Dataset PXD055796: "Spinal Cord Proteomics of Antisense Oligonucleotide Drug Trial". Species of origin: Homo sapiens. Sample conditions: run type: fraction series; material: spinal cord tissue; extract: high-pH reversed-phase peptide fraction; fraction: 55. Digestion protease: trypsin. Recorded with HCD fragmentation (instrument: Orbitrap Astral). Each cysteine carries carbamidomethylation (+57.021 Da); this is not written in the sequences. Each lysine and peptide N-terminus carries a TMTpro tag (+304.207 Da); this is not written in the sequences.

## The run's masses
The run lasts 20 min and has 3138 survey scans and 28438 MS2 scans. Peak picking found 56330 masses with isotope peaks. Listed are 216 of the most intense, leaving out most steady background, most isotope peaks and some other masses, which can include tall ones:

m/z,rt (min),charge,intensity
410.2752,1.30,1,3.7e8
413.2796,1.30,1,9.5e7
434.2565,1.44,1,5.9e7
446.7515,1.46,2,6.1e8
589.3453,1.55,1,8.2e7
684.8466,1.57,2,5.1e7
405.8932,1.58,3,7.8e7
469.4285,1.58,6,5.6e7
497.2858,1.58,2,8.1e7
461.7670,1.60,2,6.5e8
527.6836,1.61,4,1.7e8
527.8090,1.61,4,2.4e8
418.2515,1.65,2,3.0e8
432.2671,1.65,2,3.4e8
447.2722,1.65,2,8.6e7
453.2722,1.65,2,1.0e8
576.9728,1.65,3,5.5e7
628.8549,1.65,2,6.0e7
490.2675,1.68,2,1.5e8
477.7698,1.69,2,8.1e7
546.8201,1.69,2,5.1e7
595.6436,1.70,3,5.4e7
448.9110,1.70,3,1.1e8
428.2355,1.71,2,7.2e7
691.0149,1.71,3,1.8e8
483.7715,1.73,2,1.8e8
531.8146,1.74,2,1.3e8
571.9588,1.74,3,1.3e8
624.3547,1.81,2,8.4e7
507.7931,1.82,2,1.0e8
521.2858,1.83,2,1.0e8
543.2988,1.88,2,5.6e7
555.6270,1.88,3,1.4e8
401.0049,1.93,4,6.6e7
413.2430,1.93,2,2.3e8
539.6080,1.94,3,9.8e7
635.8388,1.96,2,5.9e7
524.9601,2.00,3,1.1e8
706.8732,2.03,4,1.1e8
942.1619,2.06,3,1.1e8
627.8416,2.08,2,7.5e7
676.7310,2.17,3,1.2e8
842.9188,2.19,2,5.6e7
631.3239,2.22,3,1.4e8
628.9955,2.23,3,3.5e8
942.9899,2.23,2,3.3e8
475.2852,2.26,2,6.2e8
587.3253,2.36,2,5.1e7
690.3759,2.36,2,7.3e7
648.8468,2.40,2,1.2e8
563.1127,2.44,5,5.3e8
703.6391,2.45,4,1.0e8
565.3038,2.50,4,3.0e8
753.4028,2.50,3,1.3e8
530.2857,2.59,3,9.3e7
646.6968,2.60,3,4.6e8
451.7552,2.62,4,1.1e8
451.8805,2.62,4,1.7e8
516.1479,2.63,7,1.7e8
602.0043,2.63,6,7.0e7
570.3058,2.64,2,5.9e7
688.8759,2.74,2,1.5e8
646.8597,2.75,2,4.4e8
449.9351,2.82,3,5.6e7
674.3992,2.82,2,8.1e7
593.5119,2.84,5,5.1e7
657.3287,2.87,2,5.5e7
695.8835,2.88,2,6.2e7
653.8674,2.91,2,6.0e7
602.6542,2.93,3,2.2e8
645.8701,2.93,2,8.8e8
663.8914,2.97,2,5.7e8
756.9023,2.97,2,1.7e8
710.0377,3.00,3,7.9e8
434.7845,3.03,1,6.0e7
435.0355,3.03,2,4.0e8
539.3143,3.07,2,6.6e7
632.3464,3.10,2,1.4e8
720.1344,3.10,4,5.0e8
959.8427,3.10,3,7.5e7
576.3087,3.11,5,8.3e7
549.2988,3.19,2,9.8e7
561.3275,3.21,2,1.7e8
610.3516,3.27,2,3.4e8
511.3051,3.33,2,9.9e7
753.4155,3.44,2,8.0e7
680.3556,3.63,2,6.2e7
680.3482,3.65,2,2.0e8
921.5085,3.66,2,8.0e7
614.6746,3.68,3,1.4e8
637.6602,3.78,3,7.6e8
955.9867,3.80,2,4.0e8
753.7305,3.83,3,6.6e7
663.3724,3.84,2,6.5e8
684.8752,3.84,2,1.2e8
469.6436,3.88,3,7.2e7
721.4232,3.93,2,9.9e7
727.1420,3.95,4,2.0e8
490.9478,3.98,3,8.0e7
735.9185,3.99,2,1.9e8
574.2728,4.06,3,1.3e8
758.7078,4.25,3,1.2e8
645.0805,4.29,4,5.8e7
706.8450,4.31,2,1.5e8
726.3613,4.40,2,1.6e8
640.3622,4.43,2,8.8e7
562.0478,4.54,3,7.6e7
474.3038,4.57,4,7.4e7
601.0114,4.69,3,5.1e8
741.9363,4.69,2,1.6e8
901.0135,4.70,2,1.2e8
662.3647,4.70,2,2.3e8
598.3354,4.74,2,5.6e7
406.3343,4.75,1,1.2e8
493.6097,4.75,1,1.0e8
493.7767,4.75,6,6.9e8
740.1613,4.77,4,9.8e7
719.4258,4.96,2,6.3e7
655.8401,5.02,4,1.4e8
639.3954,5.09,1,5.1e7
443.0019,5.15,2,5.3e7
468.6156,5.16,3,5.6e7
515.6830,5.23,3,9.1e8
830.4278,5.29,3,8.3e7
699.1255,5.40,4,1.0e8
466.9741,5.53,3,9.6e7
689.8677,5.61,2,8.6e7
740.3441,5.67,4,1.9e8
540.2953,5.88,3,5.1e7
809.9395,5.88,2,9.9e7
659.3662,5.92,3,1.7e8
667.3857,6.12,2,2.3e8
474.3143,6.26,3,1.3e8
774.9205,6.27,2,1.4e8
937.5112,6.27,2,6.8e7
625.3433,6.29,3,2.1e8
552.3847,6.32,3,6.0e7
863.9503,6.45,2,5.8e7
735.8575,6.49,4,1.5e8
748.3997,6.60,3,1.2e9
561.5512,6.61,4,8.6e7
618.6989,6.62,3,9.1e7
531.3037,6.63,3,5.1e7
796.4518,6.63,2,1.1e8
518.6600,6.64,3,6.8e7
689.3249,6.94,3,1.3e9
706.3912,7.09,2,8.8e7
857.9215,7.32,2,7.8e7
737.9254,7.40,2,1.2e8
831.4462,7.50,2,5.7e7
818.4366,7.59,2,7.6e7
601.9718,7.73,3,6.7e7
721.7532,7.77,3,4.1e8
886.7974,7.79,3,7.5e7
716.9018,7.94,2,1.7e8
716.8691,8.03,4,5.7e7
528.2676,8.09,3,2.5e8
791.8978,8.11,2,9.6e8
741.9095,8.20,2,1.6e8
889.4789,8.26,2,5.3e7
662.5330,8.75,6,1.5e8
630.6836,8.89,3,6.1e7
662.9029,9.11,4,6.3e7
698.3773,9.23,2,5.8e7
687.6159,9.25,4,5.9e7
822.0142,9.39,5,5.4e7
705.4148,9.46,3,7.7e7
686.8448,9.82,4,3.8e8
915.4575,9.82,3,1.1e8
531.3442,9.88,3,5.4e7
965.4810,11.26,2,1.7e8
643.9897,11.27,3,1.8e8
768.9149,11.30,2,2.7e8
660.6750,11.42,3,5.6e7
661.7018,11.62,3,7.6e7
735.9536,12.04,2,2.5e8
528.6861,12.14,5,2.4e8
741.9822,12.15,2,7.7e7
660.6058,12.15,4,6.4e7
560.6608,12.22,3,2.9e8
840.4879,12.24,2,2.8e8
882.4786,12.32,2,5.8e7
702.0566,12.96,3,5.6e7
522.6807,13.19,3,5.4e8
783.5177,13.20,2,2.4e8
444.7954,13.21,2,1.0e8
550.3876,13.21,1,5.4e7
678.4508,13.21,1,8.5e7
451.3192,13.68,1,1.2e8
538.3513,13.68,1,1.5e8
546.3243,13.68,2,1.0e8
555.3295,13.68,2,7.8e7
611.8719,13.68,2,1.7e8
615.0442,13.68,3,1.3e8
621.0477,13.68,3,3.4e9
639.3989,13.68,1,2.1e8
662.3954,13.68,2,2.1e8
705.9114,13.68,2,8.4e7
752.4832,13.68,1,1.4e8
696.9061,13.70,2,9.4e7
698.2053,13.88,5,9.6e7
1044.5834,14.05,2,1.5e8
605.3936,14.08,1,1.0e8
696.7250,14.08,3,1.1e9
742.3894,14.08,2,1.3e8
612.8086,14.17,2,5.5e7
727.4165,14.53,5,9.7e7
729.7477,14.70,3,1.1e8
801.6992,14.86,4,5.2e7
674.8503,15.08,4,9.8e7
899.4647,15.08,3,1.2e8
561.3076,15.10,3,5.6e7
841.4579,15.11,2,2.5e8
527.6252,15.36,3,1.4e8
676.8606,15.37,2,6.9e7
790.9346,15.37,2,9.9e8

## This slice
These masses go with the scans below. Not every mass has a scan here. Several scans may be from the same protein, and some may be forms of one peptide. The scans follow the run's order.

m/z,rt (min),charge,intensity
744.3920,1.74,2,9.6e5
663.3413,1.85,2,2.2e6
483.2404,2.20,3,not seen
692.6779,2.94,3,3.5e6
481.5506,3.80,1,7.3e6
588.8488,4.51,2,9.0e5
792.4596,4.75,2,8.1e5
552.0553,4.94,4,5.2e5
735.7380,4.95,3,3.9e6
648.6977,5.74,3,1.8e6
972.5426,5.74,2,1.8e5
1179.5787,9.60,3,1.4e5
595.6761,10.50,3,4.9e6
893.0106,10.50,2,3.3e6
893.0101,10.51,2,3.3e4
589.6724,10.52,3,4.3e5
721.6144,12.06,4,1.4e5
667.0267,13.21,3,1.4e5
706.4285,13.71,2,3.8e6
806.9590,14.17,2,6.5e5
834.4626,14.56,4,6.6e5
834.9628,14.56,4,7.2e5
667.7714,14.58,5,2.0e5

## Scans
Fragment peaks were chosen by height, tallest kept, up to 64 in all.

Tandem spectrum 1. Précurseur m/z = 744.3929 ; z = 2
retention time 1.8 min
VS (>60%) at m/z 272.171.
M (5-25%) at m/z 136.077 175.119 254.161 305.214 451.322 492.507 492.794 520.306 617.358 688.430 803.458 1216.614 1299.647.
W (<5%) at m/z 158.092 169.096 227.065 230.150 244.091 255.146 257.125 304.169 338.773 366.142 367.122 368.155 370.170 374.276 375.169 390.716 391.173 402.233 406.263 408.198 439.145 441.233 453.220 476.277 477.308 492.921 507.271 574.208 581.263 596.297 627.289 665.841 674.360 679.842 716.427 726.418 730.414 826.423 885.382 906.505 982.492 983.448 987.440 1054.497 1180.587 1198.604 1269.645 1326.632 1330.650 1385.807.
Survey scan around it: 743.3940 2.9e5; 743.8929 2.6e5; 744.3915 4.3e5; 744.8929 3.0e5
Candidates, best first:
#1 TNPVSSGPGDPR | very high
Interpreted peaks: 272.171: y2 | 175.119: y1 | 520.306: b2 | 1216.614: b10 | 803.458: b5 | 617.358: b3 | 254.161: y2-H2O | 305.214: tag ion | 688.430: a4 | 716.427: b4 | 255.146: y2-NH3 | 406.263: b1 | 581.263: y6-NH3 | 370.170: y3-NH3 | 1198.604: b10-H2O | 158.092: y1-NH3

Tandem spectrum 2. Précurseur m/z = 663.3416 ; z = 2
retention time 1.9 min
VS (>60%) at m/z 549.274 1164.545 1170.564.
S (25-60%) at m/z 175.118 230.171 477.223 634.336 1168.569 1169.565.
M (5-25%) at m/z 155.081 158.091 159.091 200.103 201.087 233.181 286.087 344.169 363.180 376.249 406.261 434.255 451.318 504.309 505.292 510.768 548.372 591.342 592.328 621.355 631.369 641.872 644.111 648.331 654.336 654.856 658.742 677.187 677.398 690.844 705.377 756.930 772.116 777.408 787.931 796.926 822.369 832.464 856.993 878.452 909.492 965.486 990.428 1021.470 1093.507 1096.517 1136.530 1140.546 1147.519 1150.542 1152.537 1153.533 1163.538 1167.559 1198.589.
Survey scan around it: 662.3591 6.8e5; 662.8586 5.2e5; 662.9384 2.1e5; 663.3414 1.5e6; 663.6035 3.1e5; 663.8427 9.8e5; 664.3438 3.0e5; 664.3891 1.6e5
Candidates, best first:
#1 AQSADTSWR | very high
Interpreted peaks: 549.274: y4 | 175.118: y1 | 777.408: b5 | 344.169: y2-NH3 | 159.091: imm. W | 376.249: b1 | 158.091: y1-NH3 | 878.452: b6 | 654.336: precursor-H2O++ | 504.309: b2 | 591.342: b3 | 822.369: y7 | 965.486: b7

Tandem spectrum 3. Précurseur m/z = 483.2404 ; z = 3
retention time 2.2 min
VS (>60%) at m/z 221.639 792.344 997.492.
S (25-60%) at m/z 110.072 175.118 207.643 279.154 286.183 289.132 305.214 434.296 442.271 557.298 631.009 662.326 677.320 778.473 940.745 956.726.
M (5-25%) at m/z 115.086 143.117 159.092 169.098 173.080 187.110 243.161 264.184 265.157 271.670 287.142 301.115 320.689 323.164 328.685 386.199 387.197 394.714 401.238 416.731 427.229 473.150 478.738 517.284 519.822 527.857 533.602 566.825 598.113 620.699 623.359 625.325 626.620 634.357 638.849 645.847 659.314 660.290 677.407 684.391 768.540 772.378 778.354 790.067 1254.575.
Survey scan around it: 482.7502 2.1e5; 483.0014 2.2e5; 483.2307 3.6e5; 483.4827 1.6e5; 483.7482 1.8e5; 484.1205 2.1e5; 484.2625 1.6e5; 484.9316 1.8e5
Candidates, best first:
#1 HDVDQGWMR | very high
Interpreted peaks: 221.639: b1++ | 792.344: y6 | 279.154: b2++ | 677.320: y5 | 175.118: y1 | 110.072: imm. H | 442.271: b1 | 557.298: b2 | 305.214: tag ion | 289.132: y2-NH3 | 386.199: b4++ | 478.738: b6++ | 660.290: y5-NH3 | 159.092: imm. W | 301.115: internal DQG | 328.685: b3++

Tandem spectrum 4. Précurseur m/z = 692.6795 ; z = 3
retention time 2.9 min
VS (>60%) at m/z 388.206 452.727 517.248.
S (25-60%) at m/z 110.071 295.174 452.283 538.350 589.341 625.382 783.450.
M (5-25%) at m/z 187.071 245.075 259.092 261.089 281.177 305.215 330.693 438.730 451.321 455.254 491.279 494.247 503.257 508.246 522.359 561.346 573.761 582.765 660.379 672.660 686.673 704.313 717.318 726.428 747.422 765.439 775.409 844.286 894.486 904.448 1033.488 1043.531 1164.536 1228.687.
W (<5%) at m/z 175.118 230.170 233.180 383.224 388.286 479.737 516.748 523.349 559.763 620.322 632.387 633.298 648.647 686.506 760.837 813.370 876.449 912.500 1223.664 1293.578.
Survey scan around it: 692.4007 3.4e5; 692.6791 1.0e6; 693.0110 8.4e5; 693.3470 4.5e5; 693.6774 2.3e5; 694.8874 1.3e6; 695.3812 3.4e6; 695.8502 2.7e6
Candidates, best first:
#1 FHADEEMEGTSSK | very high
Interpreted peaks: 517.248: b6++ | 388.206: b4++ | 452.727: b5++ | 295.174: b2++ | 538.350: y2 | 589.341: b2 | 625.382: y3 | 110.071: imm. H | 783.450: y5 | 452.283: b1 | 582.765: b7++ | 726.428: y4 | 451.321: y1 | 1033.488: b6 | 904.448: b5 | 894.486: y6-H2O | 187.071: internal AD | 305.215: tag ion | 573.761: b7-H2O++ | 686.673: precursor-H2O+++ | 330.693: b3++ | 261.089: internal EM | 245.075: internal DE | 660.379: b3 | 765.439: y5-H2O | 561.346: a2 | 1043.531: y7 | 259.092: internal EE | 717.318: b10-H2O++ | 1164.536: b7 | 775.409: b4 | 508.246: b6-H2O++ | 876.449: a5 | 383.224: y5-H2O++ | 912.500: y6 | 1293.578: b8 | 632.387: a3 | 760.837: b11-H2O++

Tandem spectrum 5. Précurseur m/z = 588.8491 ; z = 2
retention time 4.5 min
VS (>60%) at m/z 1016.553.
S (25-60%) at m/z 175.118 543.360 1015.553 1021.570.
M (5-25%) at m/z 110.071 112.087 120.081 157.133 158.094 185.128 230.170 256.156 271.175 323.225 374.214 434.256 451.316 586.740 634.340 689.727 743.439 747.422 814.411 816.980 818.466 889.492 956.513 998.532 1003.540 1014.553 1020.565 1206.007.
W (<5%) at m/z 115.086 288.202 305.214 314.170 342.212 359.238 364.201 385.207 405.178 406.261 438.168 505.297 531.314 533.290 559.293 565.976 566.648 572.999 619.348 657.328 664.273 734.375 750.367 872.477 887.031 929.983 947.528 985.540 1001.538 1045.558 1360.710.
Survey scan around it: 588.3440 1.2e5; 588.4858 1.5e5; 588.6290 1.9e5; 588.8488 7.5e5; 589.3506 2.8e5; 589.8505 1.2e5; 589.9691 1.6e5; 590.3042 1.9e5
Candidates, best first:
#1 EAELAALR | very high
Interpreted peaks: 175.118: y1 | 543.360: y5 | 818.466: b5 | 743.439: y7 | 634.340: b3 | 889.492: b6 | 747.422: b4 | 271.175: y2-NH3 | 434.256: b1 | 158.094: y1-NH3 | 112.087: imm. R-NH3 | 342.212: y3-NH3 | 288.202: y2 | 359.238: y3 | 305.214: tag ion | 385.207: internal AELA | 314.170: internal AEL | 505.297: b2 | 406.261: a1

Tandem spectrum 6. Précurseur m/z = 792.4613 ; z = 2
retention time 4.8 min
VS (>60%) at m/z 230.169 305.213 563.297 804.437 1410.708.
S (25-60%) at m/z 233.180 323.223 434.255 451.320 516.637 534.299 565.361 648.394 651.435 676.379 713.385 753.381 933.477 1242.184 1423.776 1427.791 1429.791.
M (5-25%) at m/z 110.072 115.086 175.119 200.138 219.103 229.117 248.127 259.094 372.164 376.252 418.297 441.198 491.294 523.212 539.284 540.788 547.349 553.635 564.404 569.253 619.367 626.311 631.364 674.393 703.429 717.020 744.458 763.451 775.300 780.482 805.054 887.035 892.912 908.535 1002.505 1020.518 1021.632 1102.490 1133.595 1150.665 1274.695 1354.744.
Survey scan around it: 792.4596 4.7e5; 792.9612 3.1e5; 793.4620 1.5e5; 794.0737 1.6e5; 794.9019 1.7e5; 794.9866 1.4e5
Candidates, best first:
#1 EEIQESLK | very high
Interpreted peaks: 563.297: b2 | 305.213: tag ion | 804.437: b4 | 451.320: y1 | 651.435: y3 | 676.379: b3 | 434.255: b1 | 933.477: b5 | 648.394: a3 | 1133.595: b7 | 1150.665: y7 | 908.535: y5 | 780.482: y4 | 564.404: y2 | 1020.518: b6 | 1021.632: y6 | 1002.505: b6-H2O | 763.451: y4-NH3

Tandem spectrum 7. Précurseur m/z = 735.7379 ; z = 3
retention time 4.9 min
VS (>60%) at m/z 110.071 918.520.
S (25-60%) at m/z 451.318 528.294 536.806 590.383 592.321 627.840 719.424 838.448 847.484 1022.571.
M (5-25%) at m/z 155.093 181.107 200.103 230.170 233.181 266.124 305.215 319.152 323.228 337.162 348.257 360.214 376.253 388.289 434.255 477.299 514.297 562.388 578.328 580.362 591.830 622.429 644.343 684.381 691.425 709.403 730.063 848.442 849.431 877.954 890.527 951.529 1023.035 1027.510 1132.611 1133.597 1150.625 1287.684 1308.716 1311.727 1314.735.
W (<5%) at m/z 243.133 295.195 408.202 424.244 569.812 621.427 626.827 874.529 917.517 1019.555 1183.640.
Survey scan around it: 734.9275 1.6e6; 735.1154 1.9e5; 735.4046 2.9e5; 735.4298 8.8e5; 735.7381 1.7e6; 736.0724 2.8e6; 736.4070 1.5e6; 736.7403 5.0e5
Candidates, best first:
#1 ATLEQAHQALEEEK | very high
Interpreted peaks: 110.071: imm. H | 918.520: b6 | 847.484: b5 | 592.321: b8++ | 627.840: b9++ | 1022.571: y6 | 528.294: b7++ | 719.424: b4 | 451.318: y1 | 590.383: b3 | 838.448: y4 | 951.529: y5 | 580.362: y2 | 477.299: b2 | 709.403: y3 | 266.124: internal HQ | 337.162: internal QAH | 691.425: a4 | 305.215: tag ion | 1133.597: y7-NH3 | 684.381: b10++ | 200.103: internal QA | 644.343: y8++ | 562.388: a3 | 1150.625: y7 | 1287.684: y8 | 890.527: a6 | 348.257: a1 | 376.253: b1 | 1132.611: y7-H2O | 730.063: precursor-NH3+++ | 877.954: b13++ | 243.133: internal LE | 408.202: internal AHQA | 1183.640: b8

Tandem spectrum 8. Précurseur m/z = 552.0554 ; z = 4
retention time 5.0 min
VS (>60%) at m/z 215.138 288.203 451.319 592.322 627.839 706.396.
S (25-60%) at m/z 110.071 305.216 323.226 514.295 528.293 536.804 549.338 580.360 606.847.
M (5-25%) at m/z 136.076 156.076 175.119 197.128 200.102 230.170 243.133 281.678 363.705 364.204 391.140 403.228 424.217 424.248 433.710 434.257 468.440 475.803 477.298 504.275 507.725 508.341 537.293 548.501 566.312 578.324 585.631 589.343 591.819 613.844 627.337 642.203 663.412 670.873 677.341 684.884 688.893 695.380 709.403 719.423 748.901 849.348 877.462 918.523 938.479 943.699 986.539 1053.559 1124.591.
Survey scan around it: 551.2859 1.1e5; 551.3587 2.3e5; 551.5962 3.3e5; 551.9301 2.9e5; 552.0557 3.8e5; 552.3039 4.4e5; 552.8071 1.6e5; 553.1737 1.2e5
The same neutral mass as scan 7, in a different charge state and at about the same time. Recurring here: scan 7's b4, b6, b7++, b8++, b9++, y1, y2 and y3.
Candidates, best first:
#1 ATLEQAHQALEEEK | very high
Interpreted peaks: 627.839: b9++ | 592.322: b8++ | 451.319: y1 | 110.071: imm. H | 305.216: tag ion | 580.360: y2 | 528.293: b7++ | 748.901: b11++ | 281.678: y2-H2O++ | 477.298: b2 | 709.403: y3 | 918.523: b6 | 719.423: b4

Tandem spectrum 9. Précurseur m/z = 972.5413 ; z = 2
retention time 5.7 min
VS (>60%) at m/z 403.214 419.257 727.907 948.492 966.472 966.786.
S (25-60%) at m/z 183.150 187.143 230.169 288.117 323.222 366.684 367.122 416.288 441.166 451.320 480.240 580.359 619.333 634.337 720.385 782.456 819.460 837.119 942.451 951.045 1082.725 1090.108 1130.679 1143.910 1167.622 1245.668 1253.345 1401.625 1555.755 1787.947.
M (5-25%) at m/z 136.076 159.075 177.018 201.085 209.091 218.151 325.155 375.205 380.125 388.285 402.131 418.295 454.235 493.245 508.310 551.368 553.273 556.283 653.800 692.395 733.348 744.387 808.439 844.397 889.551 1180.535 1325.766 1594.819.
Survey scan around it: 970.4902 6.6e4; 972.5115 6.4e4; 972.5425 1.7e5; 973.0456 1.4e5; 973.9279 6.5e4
Candidates, best first:
#1 NEATVETLTETK | very high
Interpreted peaks: 948.492: b6 | 419.257: b1 | 451.320: y1 | 1245.668: b9-H2O | 720.385: b4 | 619.333: b3 | 782.456: y4 | 819.460: b5 | 692.395: a4 | 1325.766: y9

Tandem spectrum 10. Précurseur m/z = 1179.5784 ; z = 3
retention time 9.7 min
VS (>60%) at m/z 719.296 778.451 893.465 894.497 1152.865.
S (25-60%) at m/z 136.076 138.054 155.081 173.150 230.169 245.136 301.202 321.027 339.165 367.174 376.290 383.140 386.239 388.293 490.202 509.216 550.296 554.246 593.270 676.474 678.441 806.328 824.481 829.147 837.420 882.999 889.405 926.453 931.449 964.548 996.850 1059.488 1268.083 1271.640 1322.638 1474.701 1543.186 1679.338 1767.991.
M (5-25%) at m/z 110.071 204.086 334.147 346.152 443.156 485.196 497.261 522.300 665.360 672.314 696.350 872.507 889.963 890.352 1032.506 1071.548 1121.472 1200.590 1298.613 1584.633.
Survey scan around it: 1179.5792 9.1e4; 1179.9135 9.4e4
Candidates, best first:
#1 SSWIDPPEEEHSPQLTQAELESCMK | high
Interpreted peaks: 893.465: b5 | 778.451: b4 | 1322.638: y20++ | 1474.701: b10 | 1271.640: y8 | 889.405: b13-H2O++ | 1200.590: y7 | 1071.548: y6 | 110.071: imm. H | 665.360: b3

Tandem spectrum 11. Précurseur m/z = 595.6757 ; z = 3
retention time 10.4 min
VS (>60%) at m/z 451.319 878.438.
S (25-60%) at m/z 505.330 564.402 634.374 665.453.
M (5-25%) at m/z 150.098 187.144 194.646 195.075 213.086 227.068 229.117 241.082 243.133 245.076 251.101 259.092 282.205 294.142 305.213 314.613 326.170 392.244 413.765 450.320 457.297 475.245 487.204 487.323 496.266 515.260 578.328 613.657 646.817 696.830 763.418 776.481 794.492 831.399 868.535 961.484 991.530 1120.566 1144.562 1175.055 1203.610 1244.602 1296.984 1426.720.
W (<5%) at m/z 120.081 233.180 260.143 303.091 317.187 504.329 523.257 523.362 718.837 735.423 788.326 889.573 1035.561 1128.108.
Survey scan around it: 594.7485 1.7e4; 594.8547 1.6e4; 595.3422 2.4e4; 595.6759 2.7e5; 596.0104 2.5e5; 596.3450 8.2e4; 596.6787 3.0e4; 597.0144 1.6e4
Candidates, best first:
#1 SLEEDLETLK | very high
Interpreted peaks: 451.319: y1 | 878.438: b5 | 634.374: b3 | 505.330: b2 | 665.453: y3 | 564.402: y2 | 1203.610: b8-H2O | 991.530: b6 | 776.481: y4-H2O | 763.418: b4 | 227.068: internal ED-H2O | 487.204: internal LEED | 487.323: b2-H2O | 1120.566: b7 | 392.244: b1 | 305.213: tag ion | 241.082: internal EE-H2O | 243.133: internal LE | 794.492: y4 | 245.076: internal ED | 259.092: internal EE | 229.117: internal DL | 889.573: y5-H2O | 735.423: a4

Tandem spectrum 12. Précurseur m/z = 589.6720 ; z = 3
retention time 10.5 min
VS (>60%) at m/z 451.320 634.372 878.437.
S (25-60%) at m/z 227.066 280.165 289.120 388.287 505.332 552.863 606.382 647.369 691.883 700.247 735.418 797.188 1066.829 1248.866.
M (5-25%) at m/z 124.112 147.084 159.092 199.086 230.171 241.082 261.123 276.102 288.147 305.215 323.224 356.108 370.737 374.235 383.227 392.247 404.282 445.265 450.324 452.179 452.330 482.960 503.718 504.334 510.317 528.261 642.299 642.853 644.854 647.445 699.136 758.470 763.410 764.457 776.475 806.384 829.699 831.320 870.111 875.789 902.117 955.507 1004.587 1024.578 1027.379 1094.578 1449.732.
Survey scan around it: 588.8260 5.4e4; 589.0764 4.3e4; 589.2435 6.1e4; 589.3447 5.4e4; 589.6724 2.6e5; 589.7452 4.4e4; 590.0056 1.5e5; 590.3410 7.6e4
Compared with scan 11, the neutral mass is about 18.01 Da lighter. Recurring here: scan 11's b1, b2, b3, b4, b5 and y1. Moved by the same mass: that scan's y3 to 647.445, y4 to 776.475.
Candidates, best first:
#1 SLEEDLET(-18.01)LK | high
Interpreted peaks: 451.320: y1 | 878.437: b5 | 634.372: b3 | 505.332: b2 | 735.418: a4 | 606.382: a3 | 776.475: y4 | 392.247: b1 | 763.410: b4 | 305.215: tag ion | 647.445: y3 | 1004.587: y6 | 758.470: y4-H2O

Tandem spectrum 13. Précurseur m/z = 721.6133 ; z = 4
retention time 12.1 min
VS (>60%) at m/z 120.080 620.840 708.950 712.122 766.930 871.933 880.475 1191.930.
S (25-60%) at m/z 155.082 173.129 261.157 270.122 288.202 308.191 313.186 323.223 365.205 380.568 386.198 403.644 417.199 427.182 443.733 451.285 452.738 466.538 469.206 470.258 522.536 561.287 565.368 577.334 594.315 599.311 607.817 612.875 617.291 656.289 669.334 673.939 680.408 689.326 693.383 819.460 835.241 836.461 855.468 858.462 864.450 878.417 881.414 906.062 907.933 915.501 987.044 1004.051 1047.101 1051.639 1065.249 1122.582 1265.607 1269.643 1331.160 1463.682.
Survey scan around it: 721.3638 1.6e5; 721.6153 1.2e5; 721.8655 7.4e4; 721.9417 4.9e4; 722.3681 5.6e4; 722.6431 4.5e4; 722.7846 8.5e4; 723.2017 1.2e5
Candidates, best first:
#1 TGGTVSDQALLFGDDDAGEGPSSLIR isolated at M+1 | low
Interpreted peaks: 120.080: imm. F | 288.202: y2 | 915.501: y9 | 858.462: y8 | 907.933: y18-H2O++

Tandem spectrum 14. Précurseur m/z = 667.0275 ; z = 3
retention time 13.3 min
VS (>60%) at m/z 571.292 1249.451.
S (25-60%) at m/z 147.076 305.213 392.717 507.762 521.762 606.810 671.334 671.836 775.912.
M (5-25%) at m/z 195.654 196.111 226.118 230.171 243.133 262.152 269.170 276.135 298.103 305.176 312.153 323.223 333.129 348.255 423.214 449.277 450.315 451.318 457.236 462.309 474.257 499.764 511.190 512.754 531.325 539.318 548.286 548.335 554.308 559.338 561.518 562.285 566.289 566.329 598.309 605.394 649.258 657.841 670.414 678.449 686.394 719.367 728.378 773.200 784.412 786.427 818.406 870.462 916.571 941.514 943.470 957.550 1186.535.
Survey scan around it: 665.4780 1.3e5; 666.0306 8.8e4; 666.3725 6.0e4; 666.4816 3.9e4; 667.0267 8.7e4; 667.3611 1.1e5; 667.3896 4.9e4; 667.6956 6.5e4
Candidates, best first:
#1 QVHDEEVAELLATLQ | very high
Interpreted peaks: 571.292: b7++ | 521.762: b6++ | 606.810: b8++ | 671.836: b9++ 13C | 305.213: tag ion | 671.334: b9++ | 147.076: y1 | 775.912: b11-NH3++ | 392.717: b4++ | 512.754: b6-H2O++ | 457.236: b5++ | 598.309: b8-NH3++ | 784.412: b4 | 562.285: b7-H2O++ | 870.462: b13++ | 957.550: y9 | 719.367: b10-NH3++ | 243.133: y2-NH3

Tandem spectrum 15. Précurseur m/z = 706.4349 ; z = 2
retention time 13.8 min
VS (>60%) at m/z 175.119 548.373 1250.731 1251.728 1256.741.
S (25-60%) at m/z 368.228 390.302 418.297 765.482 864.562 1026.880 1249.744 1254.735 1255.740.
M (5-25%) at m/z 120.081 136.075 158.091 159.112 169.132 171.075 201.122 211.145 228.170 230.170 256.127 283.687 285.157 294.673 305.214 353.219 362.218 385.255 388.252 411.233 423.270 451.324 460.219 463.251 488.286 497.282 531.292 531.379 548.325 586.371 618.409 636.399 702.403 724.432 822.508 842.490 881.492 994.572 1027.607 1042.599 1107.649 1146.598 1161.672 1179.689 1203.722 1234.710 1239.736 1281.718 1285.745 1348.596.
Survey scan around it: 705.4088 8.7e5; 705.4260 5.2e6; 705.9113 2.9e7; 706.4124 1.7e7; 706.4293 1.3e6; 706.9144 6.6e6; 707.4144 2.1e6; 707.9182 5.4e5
Candidates, best first:
#1 ILSFVYPIR | very high
Interpreted peaks: 175.119: y1 | 390.302: a1 | 368.228: y3-NH3 | 418.297: b1 | 864.562: b5 | 765.482: b4 | 305.214: tag ion | 136.075: imm. Y | 385.255: y3 | 531.292: y4-NH3 | 994.572: y8 | 548.325: y4 | 618.409: b3 | 158.091: y1-NH3 | 120.081: imm. F | 881.492: y7 | 1027.607: b6 | 531.379: b2

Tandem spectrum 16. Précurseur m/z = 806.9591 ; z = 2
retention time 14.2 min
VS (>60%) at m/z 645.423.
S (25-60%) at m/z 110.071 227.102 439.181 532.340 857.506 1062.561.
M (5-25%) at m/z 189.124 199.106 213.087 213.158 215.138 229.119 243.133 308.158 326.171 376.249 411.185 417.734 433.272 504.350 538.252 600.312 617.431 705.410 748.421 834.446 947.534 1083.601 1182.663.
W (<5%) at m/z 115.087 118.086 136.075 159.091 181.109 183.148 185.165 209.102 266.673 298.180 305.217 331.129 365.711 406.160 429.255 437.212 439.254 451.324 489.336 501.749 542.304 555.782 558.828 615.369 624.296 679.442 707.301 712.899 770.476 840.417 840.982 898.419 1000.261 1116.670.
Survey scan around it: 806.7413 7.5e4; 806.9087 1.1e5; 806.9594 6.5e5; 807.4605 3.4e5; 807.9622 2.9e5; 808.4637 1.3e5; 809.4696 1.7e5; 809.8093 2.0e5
Candidates, best first:
#1 QVLPDPEVLEAV | very high
Interpreted peaks: 645.423: b3 | 857.506: b5 | 532.340: b2 | 439.181: internal PDPE | 433.272: b1 | 1083.601: b7 | 326.171: internal LPD | 1182.663: b8 | 617.431: a3 | 538.252: internal PDPEV | 504.350: a2 | 189.124: y2 | 118.086: y1 | 439.254: internal PEVL

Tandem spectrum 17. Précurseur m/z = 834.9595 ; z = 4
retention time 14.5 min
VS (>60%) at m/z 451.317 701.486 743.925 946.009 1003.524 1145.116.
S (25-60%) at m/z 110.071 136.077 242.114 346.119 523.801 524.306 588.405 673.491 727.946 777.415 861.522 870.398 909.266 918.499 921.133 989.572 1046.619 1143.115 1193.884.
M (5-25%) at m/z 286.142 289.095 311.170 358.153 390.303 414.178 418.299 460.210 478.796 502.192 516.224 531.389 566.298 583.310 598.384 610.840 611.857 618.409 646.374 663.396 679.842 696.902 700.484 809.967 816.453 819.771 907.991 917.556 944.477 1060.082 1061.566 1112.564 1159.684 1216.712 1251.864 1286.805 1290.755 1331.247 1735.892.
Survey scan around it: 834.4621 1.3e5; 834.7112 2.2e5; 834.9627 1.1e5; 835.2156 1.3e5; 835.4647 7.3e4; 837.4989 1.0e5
Candidates, best first:
#1 LLGLCQGLGIDGPSYPVAHFLSHFK isolated at M+2 | very high
Interpreted peaks: 701.486: b4 | 743.925: y10++ | 1145.116: y18++ | 451.317: y1 | 946.009: y14++ | 1003.524: y15++ | 588.405: b3 | 861.522: b5 | 1046.619: b7 | 989.572: b6 | 136.077: imm. Y | 346.119: internal CQG | 673.491: a4 | 242.114: internal GPS | 110.071: imm. H | 390.303: a1 | 531.389: b2 | 598.384: y2 | 1159.684: b8 | 1060.082: y16++ | 816.453: y11-H2O++ | 418.299: b1 | 917.556: y5-H2O | 289.095: internal CQ | 286.142: internal GID | 1216.712: b9

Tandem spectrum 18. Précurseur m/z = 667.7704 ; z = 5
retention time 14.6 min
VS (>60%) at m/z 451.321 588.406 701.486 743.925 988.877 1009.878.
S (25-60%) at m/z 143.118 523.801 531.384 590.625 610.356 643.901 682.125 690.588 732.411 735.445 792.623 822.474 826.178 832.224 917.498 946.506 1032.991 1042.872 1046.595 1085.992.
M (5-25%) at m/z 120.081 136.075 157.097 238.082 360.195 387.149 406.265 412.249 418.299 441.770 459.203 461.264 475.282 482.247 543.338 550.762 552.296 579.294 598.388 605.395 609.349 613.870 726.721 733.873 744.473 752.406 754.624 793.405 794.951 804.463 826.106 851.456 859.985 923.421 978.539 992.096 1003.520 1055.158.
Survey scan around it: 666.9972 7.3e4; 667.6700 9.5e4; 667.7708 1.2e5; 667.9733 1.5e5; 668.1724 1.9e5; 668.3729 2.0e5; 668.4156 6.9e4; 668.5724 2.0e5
Candidates, best first:
#1 LLGLCQGLGIDGPSYPVAHFLSHFK | very high
Interpreted peaks: 701.486: b4 | 588.406: b3 | 743.925: y10++ | 451.321: y1 | 1046.595: b7 | 610.356: y7++ | 917.498: y13++ | 735.445: y3 | 531.384: b2 | 822.474: y4 | 598.388: y2 | 1003.520: y15++ | 136.075: imm. Y | 804.463: y4-H2O | 859.985: y12-H2O++ | 120.081: imm. F | 418.299: b1 | 459.203: internal GLCQ

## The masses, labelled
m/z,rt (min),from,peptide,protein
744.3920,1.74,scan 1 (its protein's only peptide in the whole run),TNPVSSGPGDPR,GPRIN1 (rests on one peptide)
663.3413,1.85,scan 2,AQSADTSWR,NES
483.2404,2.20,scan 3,HDVDQGWMR,CHID1
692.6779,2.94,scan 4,FHADEEMEGTSSK,PREX1
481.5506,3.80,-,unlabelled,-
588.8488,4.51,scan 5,EAELAALR,INA
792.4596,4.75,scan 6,EEIQESLK,NES
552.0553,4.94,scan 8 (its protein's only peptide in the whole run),ATLEQAHQALEEEK,GUCY1A1 (rests on one peptide)
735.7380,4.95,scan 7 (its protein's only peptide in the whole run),ATLEQAHQALEEEK,GUCY1A1 (rests on one peptide)
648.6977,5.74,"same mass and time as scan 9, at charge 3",NEATVETLTETK,DDX24
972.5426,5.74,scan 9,NEATVETLTETK,DDX24
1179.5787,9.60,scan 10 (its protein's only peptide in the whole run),SSWIDPPEEEHSPQLTQAELESCMK,ANO8 (rests on one peptide)
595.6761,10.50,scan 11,SLEEDLETLK,NES
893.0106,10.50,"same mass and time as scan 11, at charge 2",SLEEDLETLK,NES
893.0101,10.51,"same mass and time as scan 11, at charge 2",SLEEDLETLK,NES
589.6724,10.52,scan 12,SLEEDLET(-18.01)LK,NES
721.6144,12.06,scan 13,TGGTVSDQALLFGDDDAGEGPSSLIR isolated at M+1 (uncertain),"DDX24, if the peptide is right"
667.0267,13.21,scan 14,QVHDEEVAELLATLQ,INA
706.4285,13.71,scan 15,ILSFVYPIR,SLC27A4
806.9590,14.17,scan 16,QVLPDPEVLEAV,PBXIP1
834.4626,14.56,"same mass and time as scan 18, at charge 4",LLGLCQGLGIDGPSYPVAHFLSHFK,CARNS1
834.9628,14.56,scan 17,LLGLCQGLGIDGPSYPVAHFLSHFK isolated at M+2,CARNS1
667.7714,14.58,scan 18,LLGLCQGLGIDGPSYPVAHFLSHFK,CARNS1

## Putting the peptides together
- Scans 2, 6, 11 and 12: 3 peptides of Nestin (NES, P48681). These scans cover residues 45-53, 551-558 and 578-587 of its 1621 residues.
- Scans 5 and 14: 2 peptides of Alpha-internexin (INA, Q16352). These scans cover residues 123-130 and 229-243 of its 499 residues.